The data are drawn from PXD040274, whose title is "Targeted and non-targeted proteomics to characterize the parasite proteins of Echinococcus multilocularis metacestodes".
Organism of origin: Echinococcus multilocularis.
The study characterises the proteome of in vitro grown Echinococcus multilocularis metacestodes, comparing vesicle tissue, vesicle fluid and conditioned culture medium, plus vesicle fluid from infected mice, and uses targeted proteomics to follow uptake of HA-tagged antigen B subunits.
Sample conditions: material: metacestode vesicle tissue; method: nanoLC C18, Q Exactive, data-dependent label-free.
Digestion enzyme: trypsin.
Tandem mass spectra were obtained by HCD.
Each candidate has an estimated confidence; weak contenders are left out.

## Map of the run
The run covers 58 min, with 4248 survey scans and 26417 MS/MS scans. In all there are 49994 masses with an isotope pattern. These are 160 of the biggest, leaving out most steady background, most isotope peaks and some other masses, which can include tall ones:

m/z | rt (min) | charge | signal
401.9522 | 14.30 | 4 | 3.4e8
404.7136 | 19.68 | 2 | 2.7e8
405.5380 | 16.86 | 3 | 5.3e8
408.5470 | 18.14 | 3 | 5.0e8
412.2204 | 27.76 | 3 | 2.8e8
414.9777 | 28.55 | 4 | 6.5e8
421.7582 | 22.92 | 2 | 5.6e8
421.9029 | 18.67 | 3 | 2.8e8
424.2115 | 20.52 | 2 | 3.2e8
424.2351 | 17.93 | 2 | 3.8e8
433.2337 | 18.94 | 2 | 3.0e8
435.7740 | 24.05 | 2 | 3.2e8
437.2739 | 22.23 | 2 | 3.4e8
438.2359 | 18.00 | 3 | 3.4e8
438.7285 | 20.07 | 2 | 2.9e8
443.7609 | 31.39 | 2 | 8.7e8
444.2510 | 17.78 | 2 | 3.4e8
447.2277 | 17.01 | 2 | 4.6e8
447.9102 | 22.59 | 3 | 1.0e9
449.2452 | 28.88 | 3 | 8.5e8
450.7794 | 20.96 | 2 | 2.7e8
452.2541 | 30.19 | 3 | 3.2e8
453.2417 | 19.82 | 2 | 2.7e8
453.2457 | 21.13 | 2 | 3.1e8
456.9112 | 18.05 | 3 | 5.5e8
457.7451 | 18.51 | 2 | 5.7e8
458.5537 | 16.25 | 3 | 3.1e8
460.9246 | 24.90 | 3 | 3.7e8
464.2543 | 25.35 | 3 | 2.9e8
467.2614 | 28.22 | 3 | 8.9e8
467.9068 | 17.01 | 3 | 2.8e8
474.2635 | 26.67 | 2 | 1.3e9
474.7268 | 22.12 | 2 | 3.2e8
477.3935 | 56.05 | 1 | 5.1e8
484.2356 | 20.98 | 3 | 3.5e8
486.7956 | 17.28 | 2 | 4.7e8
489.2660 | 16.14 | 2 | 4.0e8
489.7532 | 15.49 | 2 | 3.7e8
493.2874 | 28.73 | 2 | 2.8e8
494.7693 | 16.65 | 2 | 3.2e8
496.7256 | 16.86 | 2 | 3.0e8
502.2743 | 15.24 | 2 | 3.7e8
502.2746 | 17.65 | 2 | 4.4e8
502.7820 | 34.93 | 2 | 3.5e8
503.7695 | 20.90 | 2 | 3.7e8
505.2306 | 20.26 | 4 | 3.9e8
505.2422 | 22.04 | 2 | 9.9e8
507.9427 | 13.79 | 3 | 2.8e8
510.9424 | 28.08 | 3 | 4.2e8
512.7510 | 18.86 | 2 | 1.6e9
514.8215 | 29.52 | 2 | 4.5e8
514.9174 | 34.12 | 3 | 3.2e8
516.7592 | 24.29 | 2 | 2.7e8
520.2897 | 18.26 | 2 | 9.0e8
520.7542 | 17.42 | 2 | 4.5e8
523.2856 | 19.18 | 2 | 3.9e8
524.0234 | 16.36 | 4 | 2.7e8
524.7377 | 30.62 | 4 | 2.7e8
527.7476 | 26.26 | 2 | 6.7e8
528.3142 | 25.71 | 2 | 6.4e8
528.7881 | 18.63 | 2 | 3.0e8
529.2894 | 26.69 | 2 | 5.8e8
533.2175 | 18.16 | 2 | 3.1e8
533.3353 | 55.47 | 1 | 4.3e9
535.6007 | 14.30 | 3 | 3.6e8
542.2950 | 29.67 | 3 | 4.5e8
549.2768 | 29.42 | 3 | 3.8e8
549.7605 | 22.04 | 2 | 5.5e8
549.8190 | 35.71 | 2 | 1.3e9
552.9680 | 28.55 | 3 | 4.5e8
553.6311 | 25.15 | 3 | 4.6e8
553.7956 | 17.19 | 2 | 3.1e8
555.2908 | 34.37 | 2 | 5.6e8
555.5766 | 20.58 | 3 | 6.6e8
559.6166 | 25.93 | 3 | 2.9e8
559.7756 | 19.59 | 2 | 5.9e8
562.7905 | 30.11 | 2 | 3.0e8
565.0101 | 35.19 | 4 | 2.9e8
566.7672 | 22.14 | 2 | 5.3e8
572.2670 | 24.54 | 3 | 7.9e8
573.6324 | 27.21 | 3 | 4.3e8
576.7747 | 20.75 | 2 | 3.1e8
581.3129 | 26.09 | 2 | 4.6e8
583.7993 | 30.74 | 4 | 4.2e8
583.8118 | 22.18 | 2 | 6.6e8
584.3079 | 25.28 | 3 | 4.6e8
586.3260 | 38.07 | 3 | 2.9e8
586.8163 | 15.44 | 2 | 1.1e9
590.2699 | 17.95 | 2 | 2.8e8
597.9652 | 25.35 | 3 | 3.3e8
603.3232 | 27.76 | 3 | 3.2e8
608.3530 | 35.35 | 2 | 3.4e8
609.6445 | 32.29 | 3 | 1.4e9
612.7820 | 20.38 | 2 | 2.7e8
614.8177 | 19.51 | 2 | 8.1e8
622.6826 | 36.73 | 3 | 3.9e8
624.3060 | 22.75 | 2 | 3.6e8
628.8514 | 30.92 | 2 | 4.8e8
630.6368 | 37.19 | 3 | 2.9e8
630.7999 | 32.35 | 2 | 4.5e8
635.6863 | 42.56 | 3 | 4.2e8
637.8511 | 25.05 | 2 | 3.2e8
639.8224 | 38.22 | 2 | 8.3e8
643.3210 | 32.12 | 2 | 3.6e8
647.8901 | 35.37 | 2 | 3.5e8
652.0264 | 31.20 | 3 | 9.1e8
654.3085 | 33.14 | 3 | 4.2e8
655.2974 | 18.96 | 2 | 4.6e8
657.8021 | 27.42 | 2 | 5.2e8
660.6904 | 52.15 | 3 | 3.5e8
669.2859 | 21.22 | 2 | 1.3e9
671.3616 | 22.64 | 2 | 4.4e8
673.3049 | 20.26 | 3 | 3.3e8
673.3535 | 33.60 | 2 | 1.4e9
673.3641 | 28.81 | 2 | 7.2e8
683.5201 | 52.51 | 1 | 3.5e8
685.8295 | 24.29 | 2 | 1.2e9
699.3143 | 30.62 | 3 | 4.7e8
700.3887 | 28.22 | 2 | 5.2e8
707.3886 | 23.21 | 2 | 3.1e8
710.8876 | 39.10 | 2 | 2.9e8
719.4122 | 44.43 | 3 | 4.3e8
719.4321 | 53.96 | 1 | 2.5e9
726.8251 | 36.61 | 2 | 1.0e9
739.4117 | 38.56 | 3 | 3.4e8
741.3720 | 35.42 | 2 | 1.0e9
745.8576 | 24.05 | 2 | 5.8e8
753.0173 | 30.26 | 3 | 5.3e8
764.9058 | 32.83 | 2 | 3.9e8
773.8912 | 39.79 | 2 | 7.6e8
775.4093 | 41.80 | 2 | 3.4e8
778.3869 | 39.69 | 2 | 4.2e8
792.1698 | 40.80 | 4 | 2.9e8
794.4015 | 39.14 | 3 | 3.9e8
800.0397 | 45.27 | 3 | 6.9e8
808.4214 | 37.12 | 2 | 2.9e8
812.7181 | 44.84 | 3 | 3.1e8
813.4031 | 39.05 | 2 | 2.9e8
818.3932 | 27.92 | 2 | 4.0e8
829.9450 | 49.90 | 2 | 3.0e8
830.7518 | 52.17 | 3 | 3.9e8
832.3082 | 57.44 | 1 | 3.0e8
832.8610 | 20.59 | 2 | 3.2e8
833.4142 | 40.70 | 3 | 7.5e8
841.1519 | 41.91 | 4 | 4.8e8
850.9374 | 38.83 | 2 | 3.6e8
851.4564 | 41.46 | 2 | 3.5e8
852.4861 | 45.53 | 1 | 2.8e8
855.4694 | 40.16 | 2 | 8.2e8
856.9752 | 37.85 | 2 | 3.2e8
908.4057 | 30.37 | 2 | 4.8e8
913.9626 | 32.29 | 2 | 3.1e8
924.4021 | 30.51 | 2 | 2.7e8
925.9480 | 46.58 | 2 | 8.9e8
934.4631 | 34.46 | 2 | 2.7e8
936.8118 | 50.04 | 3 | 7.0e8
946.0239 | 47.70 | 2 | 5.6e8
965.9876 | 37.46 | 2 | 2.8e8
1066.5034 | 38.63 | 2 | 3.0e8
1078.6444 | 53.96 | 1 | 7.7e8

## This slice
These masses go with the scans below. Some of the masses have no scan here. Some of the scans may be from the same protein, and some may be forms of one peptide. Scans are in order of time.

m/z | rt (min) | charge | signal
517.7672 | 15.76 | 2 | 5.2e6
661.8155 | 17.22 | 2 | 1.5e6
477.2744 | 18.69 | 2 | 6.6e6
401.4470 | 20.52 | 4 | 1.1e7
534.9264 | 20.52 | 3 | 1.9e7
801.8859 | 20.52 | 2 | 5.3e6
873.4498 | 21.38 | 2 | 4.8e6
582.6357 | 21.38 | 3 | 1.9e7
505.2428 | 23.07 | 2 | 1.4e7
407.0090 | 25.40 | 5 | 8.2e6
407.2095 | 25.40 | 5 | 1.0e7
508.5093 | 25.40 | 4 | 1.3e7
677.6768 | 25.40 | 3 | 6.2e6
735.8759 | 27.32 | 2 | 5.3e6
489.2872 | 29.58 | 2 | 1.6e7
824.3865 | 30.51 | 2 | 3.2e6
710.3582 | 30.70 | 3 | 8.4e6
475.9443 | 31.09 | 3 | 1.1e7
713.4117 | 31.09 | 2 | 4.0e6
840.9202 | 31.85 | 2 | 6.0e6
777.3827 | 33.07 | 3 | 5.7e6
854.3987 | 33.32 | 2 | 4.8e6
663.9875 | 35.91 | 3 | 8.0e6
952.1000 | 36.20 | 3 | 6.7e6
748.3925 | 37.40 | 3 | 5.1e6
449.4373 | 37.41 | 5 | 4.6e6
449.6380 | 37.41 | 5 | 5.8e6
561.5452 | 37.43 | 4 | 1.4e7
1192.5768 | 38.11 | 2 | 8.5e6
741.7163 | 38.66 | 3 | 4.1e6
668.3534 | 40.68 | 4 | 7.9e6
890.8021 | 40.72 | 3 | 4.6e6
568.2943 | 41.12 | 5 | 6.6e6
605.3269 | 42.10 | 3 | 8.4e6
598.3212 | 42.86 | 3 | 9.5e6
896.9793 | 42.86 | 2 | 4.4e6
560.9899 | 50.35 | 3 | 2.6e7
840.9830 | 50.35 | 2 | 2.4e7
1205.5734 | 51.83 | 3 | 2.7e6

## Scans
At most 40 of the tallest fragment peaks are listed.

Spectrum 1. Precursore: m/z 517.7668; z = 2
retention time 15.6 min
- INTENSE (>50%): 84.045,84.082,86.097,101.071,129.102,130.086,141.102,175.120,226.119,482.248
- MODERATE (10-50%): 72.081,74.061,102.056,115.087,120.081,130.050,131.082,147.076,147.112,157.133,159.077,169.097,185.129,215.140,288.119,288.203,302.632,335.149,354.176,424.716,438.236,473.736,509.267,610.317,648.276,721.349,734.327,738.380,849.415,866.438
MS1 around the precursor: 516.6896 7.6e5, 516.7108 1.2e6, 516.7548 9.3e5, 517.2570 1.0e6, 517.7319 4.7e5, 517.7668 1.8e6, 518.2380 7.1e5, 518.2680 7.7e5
Candidates, best first:
#1 APQQTASGFK (confidence 0.99)
Fragment matches: 74.06 (T immonium), 84.05 (Q-NH3 immonium), 84.08 (K-NH3 immonium), 101.07 (Q immonium), 120.08 (F immonium), 129.10 (y1-H2O), 130.09 (y1-NH3), 131.08 (int AS-CO), 141.10 (a2), 147.11 (y1), 159.08 (int AS), 169.10 (b2), 226.12 (int PQ), 354.18 (int PQQ), 424.72 (y8-H2O++), 438.24 (y4), 473.74 (y9-NH3++), 482.25 (y9++), 509.27 (y5), 610.32 (y6), 721.35 (y7-NH3), 738.38 (y7), 849.42 (y8-NH3), 866.44 (y8)

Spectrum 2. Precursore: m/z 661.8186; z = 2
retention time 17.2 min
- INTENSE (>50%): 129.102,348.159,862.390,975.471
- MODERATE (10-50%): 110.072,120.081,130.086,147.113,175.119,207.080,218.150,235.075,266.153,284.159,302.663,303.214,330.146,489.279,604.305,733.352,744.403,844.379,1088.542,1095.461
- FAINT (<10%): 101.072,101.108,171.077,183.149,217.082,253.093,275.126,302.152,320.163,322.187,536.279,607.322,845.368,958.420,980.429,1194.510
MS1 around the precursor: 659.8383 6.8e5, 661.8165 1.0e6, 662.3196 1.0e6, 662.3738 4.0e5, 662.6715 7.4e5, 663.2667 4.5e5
Candidates, best first:
#1 KVDDEEAGNFAK (confidence 0.90)
Fragment matches: 101.11 (a1), 120.08 (F immonium), 129.10 (y1-H2O), 130.09 (y1-NH3), 147.11 (y1), 218.15 (y2), 536.28 (y5), 607.32 (y6), 844.38 (b8), 958.42 (b9), 980.43 (y9), 1095.46 (y10), 1194.51 (y11)

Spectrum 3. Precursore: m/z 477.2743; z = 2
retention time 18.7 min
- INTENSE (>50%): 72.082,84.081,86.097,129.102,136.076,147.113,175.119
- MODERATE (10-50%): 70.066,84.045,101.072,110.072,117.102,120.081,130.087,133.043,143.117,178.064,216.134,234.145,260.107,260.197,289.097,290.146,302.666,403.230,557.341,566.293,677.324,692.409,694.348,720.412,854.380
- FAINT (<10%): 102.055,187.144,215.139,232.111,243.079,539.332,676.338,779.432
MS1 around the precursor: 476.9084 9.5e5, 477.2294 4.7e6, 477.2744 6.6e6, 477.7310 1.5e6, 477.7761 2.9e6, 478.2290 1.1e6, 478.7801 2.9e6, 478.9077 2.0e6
Candidates, best first:
#1 RISLSYSK (confidence 0.70)
Fragment matches: 84.08 (K-NH3 immonium), 86.10 (L/I immonium), 129.10 (y1-H2O), 130.09 (y1-NH3), 136.08 (Y immonium), 147.11 (y1), 216.13 (y2-H2O), 234.15 (y2), 539.33 (b5-H2O), 557.34 (b5), 692.41 (a6), 720.41 (b6), 779.43 (y7-H2O)
Further peaks fit a co-eluting peptide: VC(+57.02)QYLDR, 2+, precursor 477.23. Ions: 175.12 (y1), 260.11 (b2), 290.15 (y2), 403.23 (y3), 566.29 (y4), 694.35 (y5), 854.38 (y6)

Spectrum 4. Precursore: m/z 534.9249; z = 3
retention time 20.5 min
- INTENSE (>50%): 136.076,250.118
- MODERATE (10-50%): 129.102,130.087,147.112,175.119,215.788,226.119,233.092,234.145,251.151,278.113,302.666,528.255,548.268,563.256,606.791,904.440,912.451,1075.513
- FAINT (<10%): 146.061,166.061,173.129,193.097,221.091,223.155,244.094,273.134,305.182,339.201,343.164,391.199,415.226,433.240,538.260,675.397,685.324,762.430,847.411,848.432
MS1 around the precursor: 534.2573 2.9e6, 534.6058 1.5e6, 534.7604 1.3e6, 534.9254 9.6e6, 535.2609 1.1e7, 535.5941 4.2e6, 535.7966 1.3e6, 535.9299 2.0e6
Candidates, best first:
#1 NYLHYNLHDQASK (confidence 0.99)
Fragment matches: 129.10 (y1-H2O), 130.09 (y1-NH3), 136.08 (Y immonium), 147.11 (y1), 223.16 (int LH-CO), 234.15 (y2), 244.09 (int DQ), 250.12 (a2), 251.15 (int LH), 278.11 (b2), 305.18 (y3), 343.16 (y6++), 391.20 (b3), 415.23 (y4-H2O), 433.24 (y4), 528.26 (b4), 538.26 (y9++), 548.27 (y5), 606.79 (y10++), 685.32 (y6), 912.45 (y8), 1075.51 (y9)

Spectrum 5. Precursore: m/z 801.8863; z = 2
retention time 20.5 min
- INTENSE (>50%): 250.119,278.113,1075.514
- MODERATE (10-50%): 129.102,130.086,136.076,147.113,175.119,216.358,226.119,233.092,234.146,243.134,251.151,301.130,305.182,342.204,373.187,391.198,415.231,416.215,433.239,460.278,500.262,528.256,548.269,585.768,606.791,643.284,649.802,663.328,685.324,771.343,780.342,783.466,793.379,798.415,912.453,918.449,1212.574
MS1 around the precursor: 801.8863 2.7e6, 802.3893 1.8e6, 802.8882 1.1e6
The same neutral mass as scan 4, in a different charge state and at about the same time. The peaks in common include that scan's y2, y3, y4, y5, y6, y8, y9 and y10++.
Candidates, best first:
#1 NYLHYNLHDQASK (confidence 0.99)
Fragment matches: 129.10 (y1-H2O), 130.09 (y1-NH3), 136.08 (Y immonium), 147.11 (y1), 234.15 (y2), 250.12 (a2), 251.15 (int LH), 278.11 (b2), 301.13 (int HY), 305.18 (y3), 373.19 (b3-H2O), 391.20 (b3), 415.23 (y4-H2O), 416.22 (y4-NH3), 433.24 (y4), 500.26 (a4), 528.26 (b4), 548.27 (y5), 585.77 (b9++), 606.79 (y10++), 649.80 (b10++), 663.33 (y11++), 685.32 (y6), 793.38 (parent-NH3++), 798.42 (y7), 912.45 (y8), 918.45 (b7), 1075.51 (y9), 1212.57 (y10)

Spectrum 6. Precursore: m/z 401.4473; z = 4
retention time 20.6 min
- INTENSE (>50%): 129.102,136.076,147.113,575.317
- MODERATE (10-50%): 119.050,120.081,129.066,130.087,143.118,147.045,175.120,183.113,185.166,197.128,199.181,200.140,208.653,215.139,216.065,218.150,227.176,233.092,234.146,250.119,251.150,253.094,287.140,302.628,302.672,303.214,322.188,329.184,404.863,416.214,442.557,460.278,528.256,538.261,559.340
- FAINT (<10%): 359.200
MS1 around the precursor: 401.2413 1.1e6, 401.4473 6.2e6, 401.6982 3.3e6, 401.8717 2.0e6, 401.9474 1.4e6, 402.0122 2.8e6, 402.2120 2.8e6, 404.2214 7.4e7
Same neutral mass as scan 5, in a different charge state and at about the same time. The peaks in common include that scan's b4, y1 and y2.
Candidates, best first:
#1 NYLHYNLHDQASK (confidence 0.90)
Fragment matches: 129.10 (y1-H2O), 130.09 (y1-NH3), 136.08 (Y immonium), 147.11 (y1), 234.15 (y2), 250.12 (a2), 404.86 (y10+++), 416.21 (y4-NH3), 442.56 (y11+++), 528.26 (b4), 538.26 (y9++)

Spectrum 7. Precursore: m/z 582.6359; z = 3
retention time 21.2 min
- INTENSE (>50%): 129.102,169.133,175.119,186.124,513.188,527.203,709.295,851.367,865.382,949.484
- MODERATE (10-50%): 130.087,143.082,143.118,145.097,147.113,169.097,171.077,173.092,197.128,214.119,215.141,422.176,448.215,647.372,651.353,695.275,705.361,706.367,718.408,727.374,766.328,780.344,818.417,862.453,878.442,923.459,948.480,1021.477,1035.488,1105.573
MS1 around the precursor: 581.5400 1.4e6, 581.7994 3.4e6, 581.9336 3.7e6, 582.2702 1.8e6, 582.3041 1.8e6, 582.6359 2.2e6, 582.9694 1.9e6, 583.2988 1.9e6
Candidates, best first:
#1 STQQPVSEELSADKVK (confidence 0.90)
Fragment matches: 129.10 (y1-H2O), 130.09 (y1-NH3), 147.11 (y1), 171.08 (b2-H2O), 647.37 (y6), 651.35 (y12++), 706.37 (y13-H2O++), 1105.57 (y10)

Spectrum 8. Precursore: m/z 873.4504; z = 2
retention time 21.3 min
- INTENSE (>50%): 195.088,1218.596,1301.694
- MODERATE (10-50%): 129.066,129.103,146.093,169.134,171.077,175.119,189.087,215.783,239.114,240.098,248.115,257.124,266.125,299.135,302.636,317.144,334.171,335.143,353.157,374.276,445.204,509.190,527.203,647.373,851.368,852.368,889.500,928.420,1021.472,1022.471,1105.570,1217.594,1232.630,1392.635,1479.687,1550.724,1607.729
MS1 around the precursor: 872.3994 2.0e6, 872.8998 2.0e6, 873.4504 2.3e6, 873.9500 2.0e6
Candidates, best first:
#1 STQQPVSEELSADKVK (confidence 0.90)
Fragment matches: 129.10 (y1-H2O), 171.08 (b2-H2O), 189.09 (b2), 299.14 (b3-H2O), 317.14 (b3), 374.28 (y3), 445.20 (b4), 647.37 (y6), 889.50 (y8), 1105.57 (y10), 1301.69 (y12)

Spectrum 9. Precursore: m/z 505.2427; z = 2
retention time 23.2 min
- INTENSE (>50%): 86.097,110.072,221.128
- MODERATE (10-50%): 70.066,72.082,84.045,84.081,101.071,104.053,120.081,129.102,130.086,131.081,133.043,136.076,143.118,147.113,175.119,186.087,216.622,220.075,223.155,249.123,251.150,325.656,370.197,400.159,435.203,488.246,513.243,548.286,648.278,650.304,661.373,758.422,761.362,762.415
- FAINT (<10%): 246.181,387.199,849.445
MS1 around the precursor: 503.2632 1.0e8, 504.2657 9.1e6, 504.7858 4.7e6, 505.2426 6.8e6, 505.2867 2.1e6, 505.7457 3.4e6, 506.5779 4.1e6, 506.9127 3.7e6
Candidates, best first:
#1 C(+57.02)STLLMER (confidence 0.98)
Fragment matches: 84.05 (E-H2O immonium), 86.10 (L/I immonium), 104.05 (M immonium), 133.04 (a1), 175.12 (y1), 220.08 (a2), 435.20 (y3), 548.29 (y4), 661.37 (y5), 762.42 (y6), 849.45 (y7)
Further peaks fit a co-eluting peptide: TFIC(+57.02)TPDR, 2+, precursor 505.24. Ions: 249.12 (b2), 387.20 (y3), 488.25 (y4), 648.28 (y5), 761.36 (y6)

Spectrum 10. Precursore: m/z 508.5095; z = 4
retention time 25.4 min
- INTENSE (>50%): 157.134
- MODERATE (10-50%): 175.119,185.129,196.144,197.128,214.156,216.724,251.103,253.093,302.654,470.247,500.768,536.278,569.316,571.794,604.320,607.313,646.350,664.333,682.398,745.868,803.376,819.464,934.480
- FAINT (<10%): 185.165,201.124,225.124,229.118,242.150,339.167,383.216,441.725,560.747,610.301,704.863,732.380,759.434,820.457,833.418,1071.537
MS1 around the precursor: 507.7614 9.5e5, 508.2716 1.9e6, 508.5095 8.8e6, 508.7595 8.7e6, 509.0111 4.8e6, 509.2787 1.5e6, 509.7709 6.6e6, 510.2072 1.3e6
Candidates, best first:
#1 AIQLDYNAAHDHLVSAHR (confidence 0.99)
Fragment matches: 157.13 (a2), 175.12 (y1), 185.13 (b2), 201.12 (int LD-CO), 214.16 (int IQ-CO), 229.12 (int LD), 242.15 (int IQ), 253.09 (int HD), 383.22 (y3), 470.25 (y4), 536.28 (y9++), 569.32 (y5), 571.79 (y10++), 607.31 (y11++), 664.33 (y12++), 682.40 (y6), 745.87 (y13++), 803.38 (y14++), 819.46 (y7), 934.48 (y8), 1071.54 (y9)

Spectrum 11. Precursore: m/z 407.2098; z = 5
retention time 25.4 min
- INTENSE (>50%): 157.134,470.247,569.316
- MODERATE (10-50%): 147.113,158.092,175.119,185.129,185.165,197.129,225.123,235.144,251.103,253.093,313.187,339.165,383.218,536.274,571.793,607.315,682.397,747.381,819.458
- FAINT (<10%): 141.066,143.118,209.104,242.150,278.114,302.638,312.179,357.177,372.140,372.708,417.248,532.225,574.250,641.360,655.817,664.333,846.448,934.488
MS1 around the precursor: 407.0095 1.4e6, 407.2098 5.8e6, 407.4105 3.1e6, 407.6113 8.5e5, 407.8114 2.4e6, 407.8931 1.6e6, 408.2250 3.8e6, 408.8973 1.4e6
Candidates, best first:
#1 AIQLDYNAAHDHLVSAHR with an M+1 precursor (confidence 0.99)
Fragment matches: 157.13 (a2), 158.09 (y1-NH3), 175.12 (y1), 185.13 (b2), 209.10 (int AH), 242.15 (int IQ), 253.09 (int HD), 278.11 (int YN), 312.18 (y2), 313.19 (b3), 357.18 (int QLD), 383.22 (y3), 470.25 (y4), 536.27 (y9++), 569.32 (y5), 571.79 (y10++), 607.32 (y11++), 655.82 (y12-NH3++), 664.33 (y12++), 682.40 (y6), 819.46 (y7), 934.49 (y8)

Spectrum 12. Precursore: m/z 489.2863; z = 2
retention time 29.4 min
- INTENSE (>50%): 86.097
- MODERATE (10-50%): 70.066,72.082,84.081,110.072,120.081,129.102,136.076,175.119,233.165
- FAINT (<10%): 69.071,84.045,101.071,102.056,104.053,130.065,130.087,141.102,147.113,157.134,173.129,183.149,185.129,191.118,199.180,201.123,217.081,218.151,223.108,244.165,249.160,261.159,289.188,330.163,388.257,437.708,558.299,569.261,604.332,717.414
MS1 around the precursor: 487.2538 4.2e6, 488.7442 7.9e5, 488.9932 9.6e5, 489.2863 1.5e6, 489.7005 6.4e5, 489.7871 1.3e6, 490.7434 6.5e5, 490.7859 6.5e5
Candidates, best first:
#1 IFLTDVAAK (confidence 0.99)
Fragment matches: 72.08 (V immonium), 84.08 (K-NH3 immonium), 86.10 (L/I immonium), 120.08 (F immonium), 129.10 (y1-H2O), 130.09 (y1-NH3), 147.11 (y1), 201.12 (y2-NH3), 217.08 (int TD), 218.15 (y2), 233.17 (a2), 261.16 (b2), 289.19 (y3), 388.26 (y4), 604.33 (y6), 717.41 (y7)

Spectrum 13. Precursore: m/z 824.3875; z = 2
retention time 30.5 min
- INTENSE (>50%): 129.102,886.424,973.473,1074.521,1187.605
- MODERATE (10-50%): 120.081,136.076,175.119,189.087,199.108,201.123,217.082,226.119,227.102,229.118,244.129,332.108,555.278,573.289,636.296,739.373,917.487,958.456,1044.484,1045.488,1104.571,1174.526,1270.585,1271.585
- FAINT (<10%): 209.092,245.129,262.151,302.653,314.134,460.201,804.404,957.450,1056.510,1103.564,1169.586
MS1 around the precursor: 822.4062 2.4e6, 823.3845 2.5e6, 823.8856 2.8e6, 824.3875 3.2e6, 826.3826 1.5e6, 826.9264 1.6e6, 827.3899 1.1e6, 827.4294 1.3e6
Candidates, best first:
#1 VEFPESAPNNEWAR with an M+2 precursor (confidence 0.90)
Fragment matches: 120.08 (F immonium), 175.12 (y1), 201.12 (a2), 229.12 (b2), 314.13 (int PES), 886.42 (y7), 957.45 (y8), 958.46 (y8 isotope), 1044.48 (y9), 1045.49 (y9 isotope), 1270.59 (y11), 1271.59 (y11 isotope)

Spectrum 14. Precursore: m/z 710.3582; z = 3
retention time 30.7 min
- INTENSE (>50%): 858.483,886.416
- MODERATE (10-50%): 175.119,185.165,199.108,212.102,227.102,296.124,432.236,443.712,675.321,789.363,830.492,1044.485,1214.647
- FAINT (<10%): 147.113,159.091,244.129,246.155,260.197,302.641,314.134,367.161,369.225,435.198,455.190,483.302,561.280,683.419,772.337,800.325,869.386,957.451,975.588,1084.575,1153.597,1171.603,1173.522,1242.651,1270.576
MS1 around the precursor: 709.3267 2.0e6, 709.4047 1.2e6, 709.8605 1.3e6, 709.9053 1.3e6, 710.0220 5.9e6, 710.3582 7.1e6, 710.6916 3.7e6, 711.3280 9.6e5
Candidates, best first:
#1 LVNRVEFPESAPNNEWAR with an M+1 precursor (confidence 0.99)
Fragment matches: 159.09 (W immonium), 175.12 (y1), 185.17 (a2), 199.11 (int PE-CO), 212.10 (int PN), 227.10 (int PE), 246.16 (y2), 296.12 (int PES-H2O), 314.13 (int PES), 432.24 (y3), 435.20 (y7-NH3++), 443.71 (y7++), 455.19 (int PNNE), 483.30 (b4), 561.28 (y4), 675.32 (y5), 772.34 (y6-NH3), 789.36 (y6), 830.49 (a7), 858.48 (b7), 869.39 (y7-NH3), 886.42 (y7), 957.45 (y8), 1044.49 (y9), 1084.58 (b9), 1153.60 (b10-H2O), 1171.60 (b10), 1173.52 (y10), 1214.65 (a11), 1242.65 (b11), 1270.58 (y11)

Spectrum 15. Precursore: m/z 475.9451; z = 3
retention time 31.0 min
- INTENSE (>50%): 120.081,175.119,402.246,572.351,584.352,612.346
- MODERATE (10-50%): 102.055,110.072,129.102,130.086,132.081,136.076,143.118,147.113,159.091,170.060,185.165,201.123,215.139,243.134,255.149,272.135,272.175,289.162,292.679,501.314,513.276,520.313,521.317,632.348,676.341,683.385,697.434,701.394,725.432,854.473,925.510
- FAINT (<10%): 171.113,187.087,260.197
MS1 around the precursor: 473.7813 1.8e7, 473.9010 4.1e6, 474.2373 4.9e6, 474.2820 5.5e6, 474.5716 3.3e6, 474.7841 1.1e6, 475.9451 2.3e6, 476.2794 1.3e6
Candidates, best first:
#1 AIRDGVIEAVINR (confidence 0.99)
Fragment matches: 102.06 (E immonium), 143.12 (int AV-CO), 171.11 (int AV), 175.12 (y1), 215.14 (int IE-CO), 243.13 (int IE), 272.14 (y2-NH3), 289.16 (y2), 402.25 (y3), 501.31 (y4), 513.28 (b5), 572.35 (y5), 584.35 (a6), 612.35 (b6), 683.39 (y6-H2O), 697.43 (a7), 701.39 (y6), 725.43 (b7), 854.47 (b8), 925.51 (b9)

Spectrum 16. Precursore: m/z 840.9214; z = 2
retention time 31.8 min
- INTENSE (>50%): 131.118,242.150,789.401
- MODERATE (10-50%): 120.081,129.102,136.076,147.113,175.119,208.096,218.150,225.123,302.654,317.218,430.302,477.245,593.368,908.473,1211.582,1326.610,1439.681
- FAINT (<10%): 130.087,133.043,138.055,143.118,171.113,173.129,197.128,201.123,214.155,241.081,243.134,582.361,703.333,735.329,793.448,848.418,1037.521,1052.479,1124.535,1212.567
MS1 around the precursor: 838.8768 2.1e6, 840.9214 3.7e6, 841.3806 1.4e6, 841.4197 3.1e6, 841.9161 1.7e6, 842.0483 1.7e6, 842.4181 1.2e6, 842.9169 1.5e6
Candidates, best first:
#1 LQLDSSEDAEYIVAK (confidence 0.99)
Fragment matches: 129.10 (y1-H2O), 130.09 (y1-NH3), 136.08 (Y immonium), 143.12 (int VA-CO), 147.11 (y1), 171.11 (int VA), 201.12 (y2-NH3), 214.16 (a2), 218.15 (y2), 225.12 (b2-NH3), 242.15 (b2), 317.22 (y3), 430.30 (y4), 593.37 (y5), 793.45 (y7), 908.47 (y8), 1037.52 (y9), 1211.58 (y11), 1326.61 (y12), 1439.68 (y13)

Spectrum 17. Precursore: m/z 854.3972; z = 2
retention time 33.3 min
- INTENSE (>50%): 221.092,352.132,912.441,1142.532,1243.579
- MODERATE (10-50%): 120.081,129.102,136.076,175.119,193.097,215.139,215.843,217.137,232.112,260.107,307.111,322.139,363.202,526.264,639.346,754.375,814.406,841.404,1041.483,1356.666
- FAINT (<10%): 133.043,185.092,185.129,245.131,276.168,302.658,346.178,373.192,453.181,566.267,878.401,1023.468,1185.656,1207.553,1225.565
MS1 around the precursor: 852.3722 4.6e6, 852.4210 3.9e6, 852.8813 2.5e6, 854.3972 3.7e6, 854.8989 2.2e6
Candidates, best first:
#1 GYMITTEASDLYSTR (confidence 0.99)
Fragment matches: 136.08 (Y immonium), 175.12 (y1), 193.10 (a2), 215.14 (int IT), 217.14 (int MI-CO), 221.09 (b2), 245.13 (int MI), 276.17 (y2), 346.18 (int MIT), 352.13 (b3), 363.20 (y3), 526.26 (y4), 566.27 (b5), 639.35 (y5), 754.38 (y6), 841.40 (y7), 912.44 (y8), 1023.47 (y9-H2O), 1041.48 (y9), 1142.53 (y10), 1225.57 (y11-H2O), 1243.58 (y11), 1356.67 (y12)

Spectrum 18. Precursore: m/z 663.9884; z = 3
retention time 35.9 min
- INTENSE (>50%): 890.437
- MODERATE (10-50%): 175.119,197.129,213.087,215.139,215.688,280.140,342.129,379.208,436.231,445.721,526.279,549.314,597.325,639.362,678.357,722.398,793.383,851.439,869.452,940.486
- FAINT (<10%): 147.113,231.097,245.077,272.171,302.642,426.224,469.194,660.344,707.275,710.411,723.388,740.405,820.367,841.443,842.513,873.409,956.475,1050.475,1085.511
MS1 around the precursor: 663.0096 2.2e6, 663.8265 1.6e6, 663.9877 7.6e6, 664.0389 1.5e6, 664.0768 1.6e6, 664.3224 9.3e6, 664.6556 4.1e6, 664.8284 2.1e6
Candidates, best first:
#1 NSSLDLGC(+57.02)PRPC(+57.02)AASSAVK (confidence 0.50)
Fragment matches: 147.11 (y1), 445.72 (y9++), 793.38 (y8), 873.41 (y9-NH3), 890.44 (y9)

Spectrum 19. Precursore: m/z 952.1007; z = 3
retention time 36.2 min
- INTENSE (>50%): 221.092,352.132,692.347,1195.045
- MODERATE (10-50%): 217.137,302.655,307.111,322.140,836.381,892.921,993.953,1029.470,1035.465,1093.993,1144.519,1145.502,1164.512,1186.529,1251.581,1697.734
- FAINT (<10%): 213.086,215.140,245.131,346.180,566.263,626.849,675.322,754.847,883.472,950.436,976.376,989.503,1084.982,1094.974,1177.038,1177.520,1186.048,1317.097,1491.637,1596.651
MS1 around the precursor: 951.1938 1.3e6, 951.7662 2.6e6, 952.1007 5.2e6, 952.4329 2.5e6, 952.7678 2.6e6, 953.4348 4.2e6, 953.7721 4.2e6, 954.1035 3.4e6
Candidates, best first:
#1 GYMITTEASDLYSTREPMDQFNQR with an M+1 precursor (confidence 0.99)
Fragment matches: 215.14 (int IT), 217.14 (int MI-CO), 221.09 (b2), 245.13 (int MI), 346.18 (int MIT), 352.13 (b3), 566.26 (b5), 675.32 (y5-NH3), 692.35 (y5), 754.85 (y12++), 836.38 (y13++), 892.92 (y14++), 950.44 (y15++), 993.95 (y16++), 1029.47 (y17++), 1035.47 (y8), 1084.98 (y18-H2O++), 1093.99 (y18++), 1144.52 (y19++), 1145.50 (b20++), 1164.51 (y9), 1186.53 (y20-NH3++), 1195.05 (y20++), 1251.58 (y21++), 1317.10 (y22++)

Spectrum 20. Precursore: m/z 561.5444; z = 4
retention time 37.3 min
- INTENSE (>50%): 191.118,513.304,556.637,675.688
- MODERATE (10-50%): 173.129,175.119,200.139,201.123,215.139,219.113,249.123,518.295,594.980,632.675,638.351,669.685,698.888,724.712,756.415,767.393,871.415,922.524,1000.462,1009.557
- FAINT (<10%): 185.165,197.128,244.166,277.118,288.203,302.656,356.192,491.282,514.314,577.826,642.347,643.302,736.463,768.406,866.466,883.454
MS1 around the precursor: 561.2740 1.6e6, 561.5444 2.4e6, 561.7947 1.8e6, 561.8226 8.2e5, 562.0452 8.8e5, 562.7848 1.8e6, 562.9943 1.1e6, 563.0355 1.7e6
Candidates, best first:
#1 AFELDDRLEEIRPFLHSR (confidence 0.99)
Fragment matches: 175.12 (y1), 191.12 (a2), 219.11 (b2), 249.12 (int FE-CO), 277.12 (int FE), 513.30 (y8++), 514.31 (int IRPF), 518.30 (y12+++), 556.64 (y13+++), 577.83 (y9++), 594.98 (y14+++), 632.68 (y15+++), 642.35 (y10++), 675.69 (y16+++), 698.89 (y11++), 724.71 (y17+++), 756.42 (y6), 883.45 (y14-NH3++)

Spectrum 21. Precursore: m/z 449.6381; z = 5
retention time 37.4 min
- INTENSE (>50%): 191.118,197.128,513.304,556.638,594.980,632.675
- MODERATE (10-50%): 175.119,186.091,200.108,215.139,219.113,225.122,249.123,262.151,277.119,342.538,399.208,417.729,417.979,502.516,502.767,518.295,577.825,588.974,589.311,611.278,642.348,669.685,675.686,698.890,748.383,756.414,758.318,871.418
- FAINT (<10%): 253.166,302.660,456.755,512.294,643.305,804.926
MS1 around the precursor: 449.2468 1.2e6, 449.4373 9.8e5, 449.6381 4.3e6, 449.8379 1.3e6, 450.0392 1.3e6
Candidates, best first:
#1 AFELDDRLEEIRPFLHSR with an M+1 precursor (confidence 0.99)
Fragment matches: 175.12 (y1), 191.12 (a2), 200.11 (y3++), 219.11 (b2), 249.12 (int FE-CO), 262.15 (y2), 277.12 (int FE), 342.54 (y8+++), 399.21 (y3), 512.29 (y4), 513.30 (y8++), 518.30 (y12+++), 556.64 (y13+++), 577.83 (y9++), 594.98 (y14+++), 632.68 (y15+++), 642.35 (y10++), 675.69 (y16+++), 698.89 (y11++), 756.41 (y6)

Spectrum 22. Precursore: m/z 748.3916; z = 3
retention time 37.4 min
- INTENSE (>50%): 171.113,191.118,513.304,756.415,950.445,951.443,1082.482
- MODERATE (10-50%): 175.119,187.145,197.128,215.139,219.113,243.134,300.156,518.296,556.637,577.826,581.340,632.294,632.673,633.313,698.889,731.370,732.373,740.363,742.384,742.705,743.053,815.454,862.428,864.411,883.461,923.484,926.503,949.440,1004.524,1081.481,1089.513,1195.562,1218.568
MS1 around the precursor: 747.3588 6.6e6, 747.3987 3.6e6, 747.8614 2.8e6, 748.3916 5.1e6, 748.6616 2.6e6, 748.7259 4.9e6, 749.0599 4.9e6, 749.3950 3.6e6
The same neutral mass as scan 20, at another charge and at about the same time. Recurring here: that scan's b2, y1, y6, y8++, y9++, y11++ and y15+++.
Candidates, best first:
#1 AFELDDRLEEIRPFLHSR (confidence 0.90)
Fragment matches: 175.12 (y1), 191.12 (a2), 219.11 (b2), 513.30 (y8++), 577.83 (y9++), 632.67 (y15+++), 698.89 (y11++), 742.38 (parent-H2O+++), 756.42 (y6), 883.46 (y14-NH3++), 1004.52 (y16-NH3++), 1089.51 (b9), 1218.57 (b10)

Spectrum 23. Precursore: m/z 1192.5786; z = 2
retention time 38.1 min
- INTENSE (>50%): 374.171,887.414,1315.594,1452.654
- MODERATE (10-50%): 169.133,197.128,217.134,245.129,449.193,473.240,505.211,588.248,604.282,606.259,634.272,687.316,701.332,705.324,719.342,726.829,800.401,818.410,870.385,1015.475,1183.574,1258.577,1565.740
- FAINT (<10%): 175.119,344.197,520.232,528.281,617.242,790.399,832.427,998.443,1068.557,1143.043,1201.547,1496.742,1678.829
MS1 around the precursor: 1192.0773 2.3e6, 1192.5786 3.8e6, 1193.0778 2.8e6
Candidates, best first: unidentified

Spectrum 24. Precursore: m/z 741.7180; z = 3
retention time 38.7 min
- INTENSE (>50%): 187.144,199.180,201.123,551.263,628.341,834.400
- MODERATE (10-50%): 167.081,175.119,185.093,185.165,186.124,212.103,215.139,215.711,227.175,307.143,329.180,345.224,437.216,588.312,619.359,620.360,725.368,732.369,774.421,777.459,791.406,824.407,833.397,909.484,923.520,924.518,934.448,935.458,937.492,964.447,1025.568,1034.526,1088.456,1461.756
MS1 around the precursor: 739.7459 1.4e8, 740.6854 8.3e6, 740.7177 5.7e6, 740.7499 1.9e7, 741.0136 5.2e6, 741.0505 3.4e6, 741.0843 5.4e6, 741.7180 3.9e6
Candidates, best first:
#1 DALHPYFQLTQAIHAGDLGR (confidence 0.90)
Fragment matches: 175.12 (y1), 345.22 (y3), 437.22 (b4), 588.31 (y6), 725.37 (y7), 909.48 (y9)

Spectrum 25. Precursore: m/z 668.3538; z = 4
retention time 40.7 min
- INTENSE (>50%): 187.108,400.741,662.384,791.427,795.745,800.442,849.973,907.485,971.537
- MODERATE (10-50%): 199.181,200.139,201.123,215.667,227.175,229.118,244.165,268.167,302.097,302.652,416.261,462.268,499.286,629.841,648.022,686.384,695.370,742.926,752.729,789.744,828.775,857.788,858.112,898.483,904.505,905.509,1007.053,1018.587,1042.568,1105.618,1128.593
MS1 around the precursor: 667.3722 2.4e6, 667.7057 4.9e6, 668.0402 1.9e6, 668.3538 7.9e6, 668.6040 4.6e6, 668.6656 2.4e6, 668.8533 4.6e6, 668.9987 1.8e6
Candidates, best first:
#1 VSVEGDAAKDVDLLTLEDIRDQIR (confidence 0.99)
Fragment matches: 187.11 (b2), 199.18 (int LL-CO), 200.14 (int AK), 201.12 (int VE-CO), 227.18 (int LL), 229.12 (int VE), 268.17 (b3-H2O), 302.10 (int EGD), 400.74 (y6++), 416.26 (y3), 629.84 (y10++), 648.02 (y16+++), 686.38 (y11++), 742.93 (y12++), 752.73 (y20+++), 791.43 (y13-H2O++), 795.75 (y21+++), 800.44 (y13++), 828.78 (y22+++), 849.97 (y14++), 857.79 (y23+++), 898.48 (y7-NH3), 907.49 (y15++), 971.54 (y16++), 1007.05 (y17++), 1042.57 (y18++), 1128.59 (y20++)
Further peaks fit a co-eluting peptide: AAKLDPSNVSILESLTSVR, 3+, precursor 667.37. Ions: 462.27 (y4), 499.29 (b5), 662.38 (y6), 904.51 (y8)

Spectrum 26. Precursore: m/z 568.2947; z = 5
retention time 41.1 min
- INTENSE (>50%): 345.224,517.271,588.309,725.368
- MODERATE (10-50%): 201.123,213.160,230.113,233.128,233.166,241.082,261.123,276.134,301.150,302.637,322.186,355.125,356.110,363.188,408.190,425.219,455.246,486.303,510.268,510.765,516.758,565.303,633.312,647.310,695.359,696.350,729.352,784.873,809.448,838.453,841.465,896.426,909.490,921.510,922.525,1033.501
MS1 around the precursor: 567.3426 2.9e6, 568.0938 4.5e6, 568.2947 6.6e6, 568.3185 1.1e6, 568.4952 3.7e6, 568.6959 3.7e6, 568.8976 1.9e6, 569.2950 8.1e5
Candidates, best first:
#1 QEDLKDALHPYFQLTQAIHAGDLGR with an M+1 precursor (confidence 0.90)
Fragment matches: 230.11 (a2), 233.13 (int PY-CO), 241.08 (b2-NH3), 261.12 (int PY), 276.13 (int FQ), 301.15 (int TQA), 322.19 (int ALH), 345.22 (y3), 355.13 (b3-H2O), 356.11 (b3-NH3), 363.19 (y7++), 408.19 (int PYF), 455.25 (y9++), 510.27 (y10-H2O++), 510.77 (y10-NH3++), 516.76 (b9-H2O++), 517.27 (y5), 588.31 (y6), 647.31 (b11-NH3++), 725.37 (y7), 784.87 (b13-NH3++), 838.45 (y8), 909.49 (y9), 1033.50 (b9-NH3)

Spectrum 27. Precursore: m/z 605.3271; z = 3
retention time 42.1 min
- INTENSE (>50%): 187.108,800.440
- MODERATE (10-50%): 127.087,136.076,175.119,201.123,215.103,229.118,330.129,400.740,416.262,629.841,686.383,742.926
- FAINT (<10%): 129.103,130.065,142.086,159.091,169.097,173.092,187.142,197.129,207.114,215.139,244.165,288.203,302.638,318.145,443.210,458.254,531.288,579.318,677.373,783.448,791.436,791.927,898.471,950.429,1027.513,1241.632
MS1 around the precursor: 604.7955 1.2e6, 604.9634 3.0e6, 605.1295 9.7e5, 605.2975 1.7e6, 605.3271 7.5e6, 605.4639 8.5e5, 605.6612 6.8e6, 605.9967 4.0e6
Against scan 25, this peptide measures about 856.43 Da lighter. Shared peaks include that scan's y3, y6++, y10++, y11++, y12++ and y13++.
Candidates, best first:
#1 DVDLLTLEDIRDQIR (confidence 0.99)
Fragment matches: 175.12 (y1), 187.11 (a2), 187.14 (int LT-CO), 197.13 (int LT-H2O), 201.12 (int DL-CO), 215.10 (b2), 215.14 (int LT), 229.12 (int DL), 288.20 (y2), 330.13 (b3), 400.74 (y6++), 416.26 (y3), 443.21 (b4), 458.25 (y7++), 531.29 (y4), 579.32 (y9++), 629.84 (y10++), 677.37 (y11-H2O++), 686.38 (y11++), 742.93 (y12++), 783.45 (y6-NH3), 791.44 (y13-H2O++), 791.93 (y13-NH3++), 800.44 (y13++), 898.47 (y7-NH3), 1027.51 (y8-NH3)

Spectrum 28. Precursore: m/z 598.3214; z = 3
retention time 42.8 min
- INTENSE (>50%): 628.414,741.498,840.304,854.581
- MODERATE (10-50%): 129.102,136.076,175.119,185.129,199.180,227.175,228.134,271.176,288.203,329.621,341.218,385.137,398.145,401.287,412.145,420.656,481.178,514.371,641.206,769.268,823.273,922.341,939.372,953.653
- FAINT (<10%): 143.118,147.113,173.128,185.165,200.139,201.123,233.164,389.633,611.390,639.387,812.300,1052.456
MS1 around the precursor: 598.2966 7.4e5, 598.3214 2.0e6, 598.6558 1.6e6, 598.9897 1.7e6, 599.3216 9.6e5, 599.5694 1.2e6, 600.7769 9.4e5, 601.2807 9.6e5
Candidates, best first:
#1 NNHDC(+57.02)QAVLINLLLR (confidence 0.99)
Fragment matches: 175.12 (y1), 199.18 (int LI-CO), 200.14 (int IN-CO), 227.18 (int LI), 228.13 (int IN), 271.18 (y2-NH3), 288.20 (y2), 341.22 (int LIN), 385.14 (b6++), 401.29 (y3), 412.15 (b7-NH3++), 420.66 (b7++), 481.18 (b4), 514.37 (y4), 611.39 (y5-NH3), 628.41 (y5), 641.21 (b5), 741.50 (y6), 769.27 (b6), 823.27 (b7-NH3), 840.30 (b7), 854.58 (y7), 922.34 (b8-NH3), 939.37 (b8), 953.65 (y8), 1052.46 (b9)

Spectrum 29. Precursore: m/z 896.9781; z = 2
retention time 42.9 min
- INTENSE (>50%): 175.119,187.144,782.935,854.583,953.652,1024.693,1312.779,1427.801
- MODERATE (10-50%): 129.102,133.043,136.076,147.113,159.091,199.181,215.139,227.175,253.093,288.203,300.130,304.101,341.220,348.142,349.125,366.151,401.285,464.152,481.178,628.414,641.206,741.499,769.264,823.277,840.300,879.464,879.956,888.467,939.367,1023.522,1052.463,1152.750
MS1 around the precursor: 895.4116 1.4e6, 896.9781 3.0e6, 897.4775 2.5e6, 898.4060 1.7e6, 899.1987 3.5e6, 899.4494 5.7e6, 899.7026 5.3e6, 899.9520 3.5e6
The same neutral mass as scan 28, in a different charge state and at about the same time. The peaks in common include scan 28's b9, y1, y2, y3, y5, y6, y7 and y8.
Candidates, best first:
#1 NNHDC(+57.02)QAVLINLLLR (confidence 0.99)
Fragment matches: 133.04 (C(cam) immonium), 175.12 (y1), 199.18 (int LI-CO), 227.18 (int LI), 253.09 (int HD), 288.20 (y2), 341.22 (int LIN), 348.14 (b3-H2O), 349.13 (b3-NH3), 366.15 (b3), 401.29 (y3), 464.15 (b4-NH3), 481.18 (b4), 628.41 (y5), 641.21 (b5), 741.50 (y6), 769.26 (b6), 782.94 (y13++), 823.28 (b7-NH3), 840.30 (b7), 854.58 (y7), 888.47 (parent-NH3++), 939.37 (b8), 953.65 (y8), 1024.69 (y9), 1052.46 (b9), 1152.75 (y10), 1312.78 (y11), 1427.80 (y12)

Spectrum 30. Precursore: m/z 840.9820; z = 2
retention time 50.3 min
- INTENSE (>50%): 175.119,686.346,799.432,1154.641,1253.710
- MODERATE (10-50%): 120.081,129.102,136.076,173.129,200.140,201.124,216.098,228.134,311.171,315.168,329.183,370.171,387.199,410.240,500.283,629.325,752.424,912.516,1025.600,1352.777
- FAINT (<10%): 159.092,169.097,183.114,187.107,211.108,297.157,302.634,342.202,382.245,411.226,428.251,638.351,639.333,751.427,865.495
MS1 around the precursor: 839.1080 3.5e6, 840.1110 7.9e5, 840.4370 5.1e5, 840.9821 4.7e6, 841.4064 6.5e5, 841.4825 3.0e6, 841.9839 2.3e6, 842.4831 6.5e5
Candidates, best first:
#1 LNTVVELLLGELPDR (confidence 0.99)
Fragment matches: 173.13 (int TV-CO), 175.12 (y1), 183.11 (int TV-H2O), 200.14 (a2), 201.12 (int TV), 211.11 (b2-NH3), 216.10 (int NT), 228.13 (b2), 297.16 (int NTV-H2O), 311.17 (b3-H2O), 315.17 (int NTV), 329.18 (b3), 342.20 (int VEL), 370.17 (y3-NH3), 387.20 (y3), 410.24 (b4-H2O), 411.23 (b4-NH3), 428.25 (b4), 500.28 (y4), 629.33 (y5), 638.35 (b6-H2O), 639.33 (b6-NH3), 686.35 (y6), 752.42 (b7-NH3), 799.43 (y7), 912.52 (y8), 1025.60 (y9), 1154.64 (y10), 1253.71 (y11), 1352.78 (y12)

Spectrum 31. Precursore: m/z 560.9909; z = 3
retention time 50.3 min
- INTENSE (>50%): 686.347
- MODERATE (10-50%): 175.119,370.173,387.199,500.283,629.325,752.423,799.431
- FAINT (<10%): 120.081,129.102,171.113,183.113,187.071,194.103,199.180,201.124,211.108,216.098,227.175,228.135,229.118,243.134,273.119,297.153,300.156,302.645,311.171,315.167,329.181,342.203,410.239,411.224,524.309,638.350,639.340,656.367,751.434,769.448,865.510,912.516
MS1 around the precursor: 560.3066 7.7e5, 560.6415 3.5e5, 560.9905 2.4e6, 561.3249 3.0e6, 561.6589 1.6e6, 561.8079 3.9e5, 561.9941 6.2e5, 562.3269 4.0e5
The same neutral mass as scan 30, in a different charge state and at about the same time. The peaks in common include that scan's b3, y1, y3, y4, y5, y6, y7 and y8.
Candidates, best first:
#1 LNTVVELLLGELPDR (confidence 0.99)
Fragment matches: 171.11 (int LG), 175.12 (y1), 183.11 (int TV-H2O), 187.07 (int GE), 194.10 (y3++), 199.18 (int LL-CO), 201.12 (int TV), 211.11 (b2-NH3), 216.10 (int NT), 227.18 (int LL), 228.14 (b2), 229.12 (int VE), 243.13 (int EL), 273.12 (y2-NH3), 300.16 (int LGE), 311.17 (b3-H2O), 315.17 (y5++), 329.18 (b3), 342.20 (int VEL), 370.17 (y3-NH3), 387.20 (y3), 410.24 (b4-H2O), 411.22 (b4-NH3), 500.28 (y4), 629.33 (y5), 638.35 (b6-H2O), 639.34 (b6-NH3), 656.37 (b6), 686.35 (y6), 751.43 (b7-H2O), 752.42 (b7-NH3), 769.45 (b7), 799.43 (y7), 865.51 (b8-NH3), 912.52 (y8)

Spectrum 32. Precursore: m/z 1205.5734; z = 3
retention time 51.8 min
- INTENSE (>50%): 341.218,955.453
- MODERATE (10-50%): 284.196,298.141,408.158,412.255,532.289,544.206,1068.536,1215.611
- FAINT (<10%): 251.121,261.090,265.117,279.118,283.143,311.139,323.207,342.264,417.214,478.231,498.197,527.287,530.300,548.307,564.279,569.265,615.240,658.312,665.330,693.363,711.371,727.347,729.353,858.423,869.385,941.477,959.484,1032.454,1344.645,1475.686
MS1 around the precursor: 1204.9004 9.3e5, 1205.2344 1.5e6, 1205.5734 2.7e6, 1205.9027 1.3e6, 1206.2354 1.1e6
Candidates, best first:
#1 GLIYTYFTPQSQQWNYFMEFLPEAMDAPPK with an M+2 precursor (confidence 0.95)
Fragment matches: 251.12 (int FM-CO), 261.09 (int ME), 265.12 (int YT), 279.12 (int FM), 283.14 (int YF-CO), 284.20 (b3), 298.14 (int PEA), 311.14 (int YF), 323.21 (y3-H2O), 341.22 (y3), 408.16 (int FME), 412.26 (y4), 478.23 (y9++), 527.29 (y5), 530.30 (b5-H2O), 544.21 (int PEAMD), 548.31 (b5), 569.27 (int PQSQQ), 615.24 (int PEAMDA), 693.36 (b6-H2O), 711.37 (b6), 729.35 (y7), 941.48 (b8-H2O), 955.45 (y9), 959.48 (b8), 1068.54 (y10), 1215.61 (y11), 1344.65 (y12), 1475.69 (y13)

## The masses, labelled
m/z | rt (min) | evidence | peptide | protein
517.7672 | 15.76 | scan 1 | APQQTASGFK | 26S proteasome regulatory subunit RPN3 (A0A068Y3Q4)
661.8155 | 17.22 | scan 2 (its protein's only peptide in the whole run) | KVDDEEAGNFAK | Tar DNA binding protein (A0A068Y5Q1) (rests on one peptide)
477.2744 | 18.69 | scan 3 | RISLSYSK (uncertain) | 26S proteasome regulatory subunit RPN3 (A0A068Y3Q4), if the peptide is right
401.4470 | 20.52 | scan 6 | NYLHYNLHDQASK | 26S proteasome regulatory subunit RPN3 (A0A068Y3Q4)
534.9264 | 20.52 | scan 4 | NYLHYNLHDQASK | 26S proteasome regulatory subunit RPN3 (A0A068Y3Q4)
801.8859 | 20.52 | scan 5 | NYLHYNLHDQASK | 26S proteasome regulatory subunit RPN3 (A0A068Y3Q4)
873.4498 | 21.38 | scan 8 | STQQPVSEELSADKVK | 26S proteasome regulatory subunit RPN3 (A0A068Y3Q4)
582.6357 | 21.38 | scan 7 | STQQPVSEELSADKVK | 26S proteasome regulatory subunit RPN3 (A0A068Y3Q4)
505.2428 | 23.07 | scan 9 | C(+57.02)STLLMER | 26S proteasome regulatory subunit RPN3 (A0A068Y3Q4)
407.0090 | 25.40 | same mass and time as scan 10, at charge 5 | AIQLDYNAAHDHLVSAHR | 26S proteasome regulatory subunit RPN3 (A0A068Y3Q4)
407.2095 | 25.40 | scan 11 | AIQLDYNAAHDHLVSAHR with an M+1 precursor | 26S proteasome regulatory subunit RPN3 (A0A068Y3Q4)
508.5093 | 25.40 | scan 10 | AIQLDYNAAHDHLVSAHR | 26S proteasome regulatory subunit RPN3 (A0A068Y3Q4)
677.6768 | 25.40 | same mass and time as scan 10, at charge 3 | AIQLDYNAAHDHLVSAHR | 26S proteasome regulatory subunit RPN3 (A0A068Y3Q4)
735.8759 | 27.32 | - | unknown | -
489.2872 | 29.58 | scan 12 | IFLTDVAAK | 26S proteasome regulatory subunit RPN3 (A0A068Y3Q4)
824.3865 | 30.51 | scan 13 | VEFPESAPNNEWAR with an M+2 precursor | 26S proteasome regulatory subunit RPN3 (A0A068Y3Q4)
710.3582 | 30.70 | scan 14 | LVNRVEFPESAPNNEWAR with an M+1 precursor | 26S proteasome regulatory subunit RPN3 (A0A068Y3Q4)
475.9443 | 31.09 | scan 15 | AIRDGVIEAVINR | 26S proteasome regulatory subunit RPN3 (A0A068Y3Q4)
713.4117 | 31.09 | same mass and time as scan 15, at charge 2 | AIRDGVIEAVINR | 26S proteasome regulatory subunit RPN3 (A0A068Y3Q4)
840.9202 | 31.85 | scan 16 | LQLDSSEDAEYIVAK | 26S proteasome regulatory subunit RPN3 (A0A068Y3Q4)
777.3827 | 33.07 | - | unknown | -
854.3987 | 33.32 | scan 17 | GYMITTEASDLYSTR | 26S proteasome regulatory subunit RPN3 (A0A068Y3Q4)
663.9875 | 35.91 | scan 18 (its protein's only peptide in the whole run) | NSSLDLGC(+57.02)PRPC(+57.02)AASSAVK (uncertain) | Meiotic recombination protein rec8 (A0A068Y568), if the peptide is right (rests on one peptide)
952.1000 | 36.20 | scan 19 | GYMITTEASDLYSTREPMDQFNQR with an M+1 precursor | 26S proteasome regulatory subunit RPN3 (A0A068Y3Q4)
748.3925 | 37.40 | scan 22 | AFELDDRLEEIRPFLHSR | 26S proteasome regulatory subunit RPN3 (A0A068Y3Q4)
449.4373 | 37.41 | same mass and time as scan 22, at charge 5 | AFELDDRLEEIRPFLHSR | 26S proteasome regulatory subunit RPN3 (A0A068Y3Q4)
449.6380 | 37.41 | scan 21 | AFELDDRLEEIRPFLHSR with an M+1 precursor | 26S proteasome regulatory subunit RPN3 (A0A068Y3Q4)
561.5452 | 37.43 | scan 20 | AFELDDRLEEIRPFLHSR | 26S proteasome regulatory subunit RPN3 (A0A068Y3Q4)
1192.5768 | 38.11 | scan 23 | unknown | -
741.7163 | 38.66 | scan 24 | DALHPYFQLTQAIHAGDLGR | 26S proteasome regulatory subunit RPN3 (A0A068Y3Q4)
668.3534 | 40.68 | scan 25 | VSVEGDAAKDVDLLTLEDIRDQIR | 26S proteasome regulatory subunit RPN3 (A0A068Y3Q4)
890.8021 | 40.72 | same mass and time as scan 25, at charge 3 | VSVEGDAAKDVDLLTLEDIRDQIR | 26S proteasome regulatory subunit RPN3 (A0A068Y3Q4)
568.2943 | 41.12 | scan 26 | QEDLKDALHPYFQLTQAIHAGDLGR with an M+1 precursor | 26S proteasome regulatory subunit RPN3 (A0A068Y3Q4)
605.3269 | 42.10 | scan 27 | DVDLLTLEDIRDQIR | 26S proteasome regulatory subunit RPN3 (A0A068Y3Q4)
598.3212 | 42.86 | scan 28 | NNHDC(+57.02)QAVLINLLLR | 26S proteasome regulatory subunit RPN3 (A0A068Y3Q4)
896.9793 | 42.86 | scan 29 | NNHDC(+57.02)QAVLINLLLR | 26S proteasome regulatory subunit RPN3 (A0A068Y3Q4)
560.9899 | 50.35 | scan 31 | LNTVVELLLGELPDR | 26S proteasome regulatory subunit RPN3 (A0A068Y3Q4)
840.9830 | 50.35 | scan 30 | LNTVVELLLGELPDR | 26S proteasome regulatory subunit RPN3 (A0A068Y3Q4)
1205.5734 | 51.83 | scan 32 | GLIYTYFTPQSQQWNYFMEFLPEAMDAPPK with an M+2 precursor | 26S proteasome regulatory subunit RPN3 (A0A068Y3Q4)

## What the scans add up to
- Scans 1, 4, 5, 6, 7, 8, 9, 10, 11, 12, 13, 14, 15, 16, 17, 19, 20, 21, 22, 24, 25, 26, 27, 28, 29, 30, 31 and 32: 20 peptides of 26S proteasome regulatory subunit RPN3 (EmuJ_000395500, A0A068Y3Q4). These scans cover residues 7-46, 81-110, 151-158, 181-198, 206-251, 261-278, 280-289, 295-309, 314-338, 381-417 and 420-443 of its 498 residues. Scan 3 may belong here too.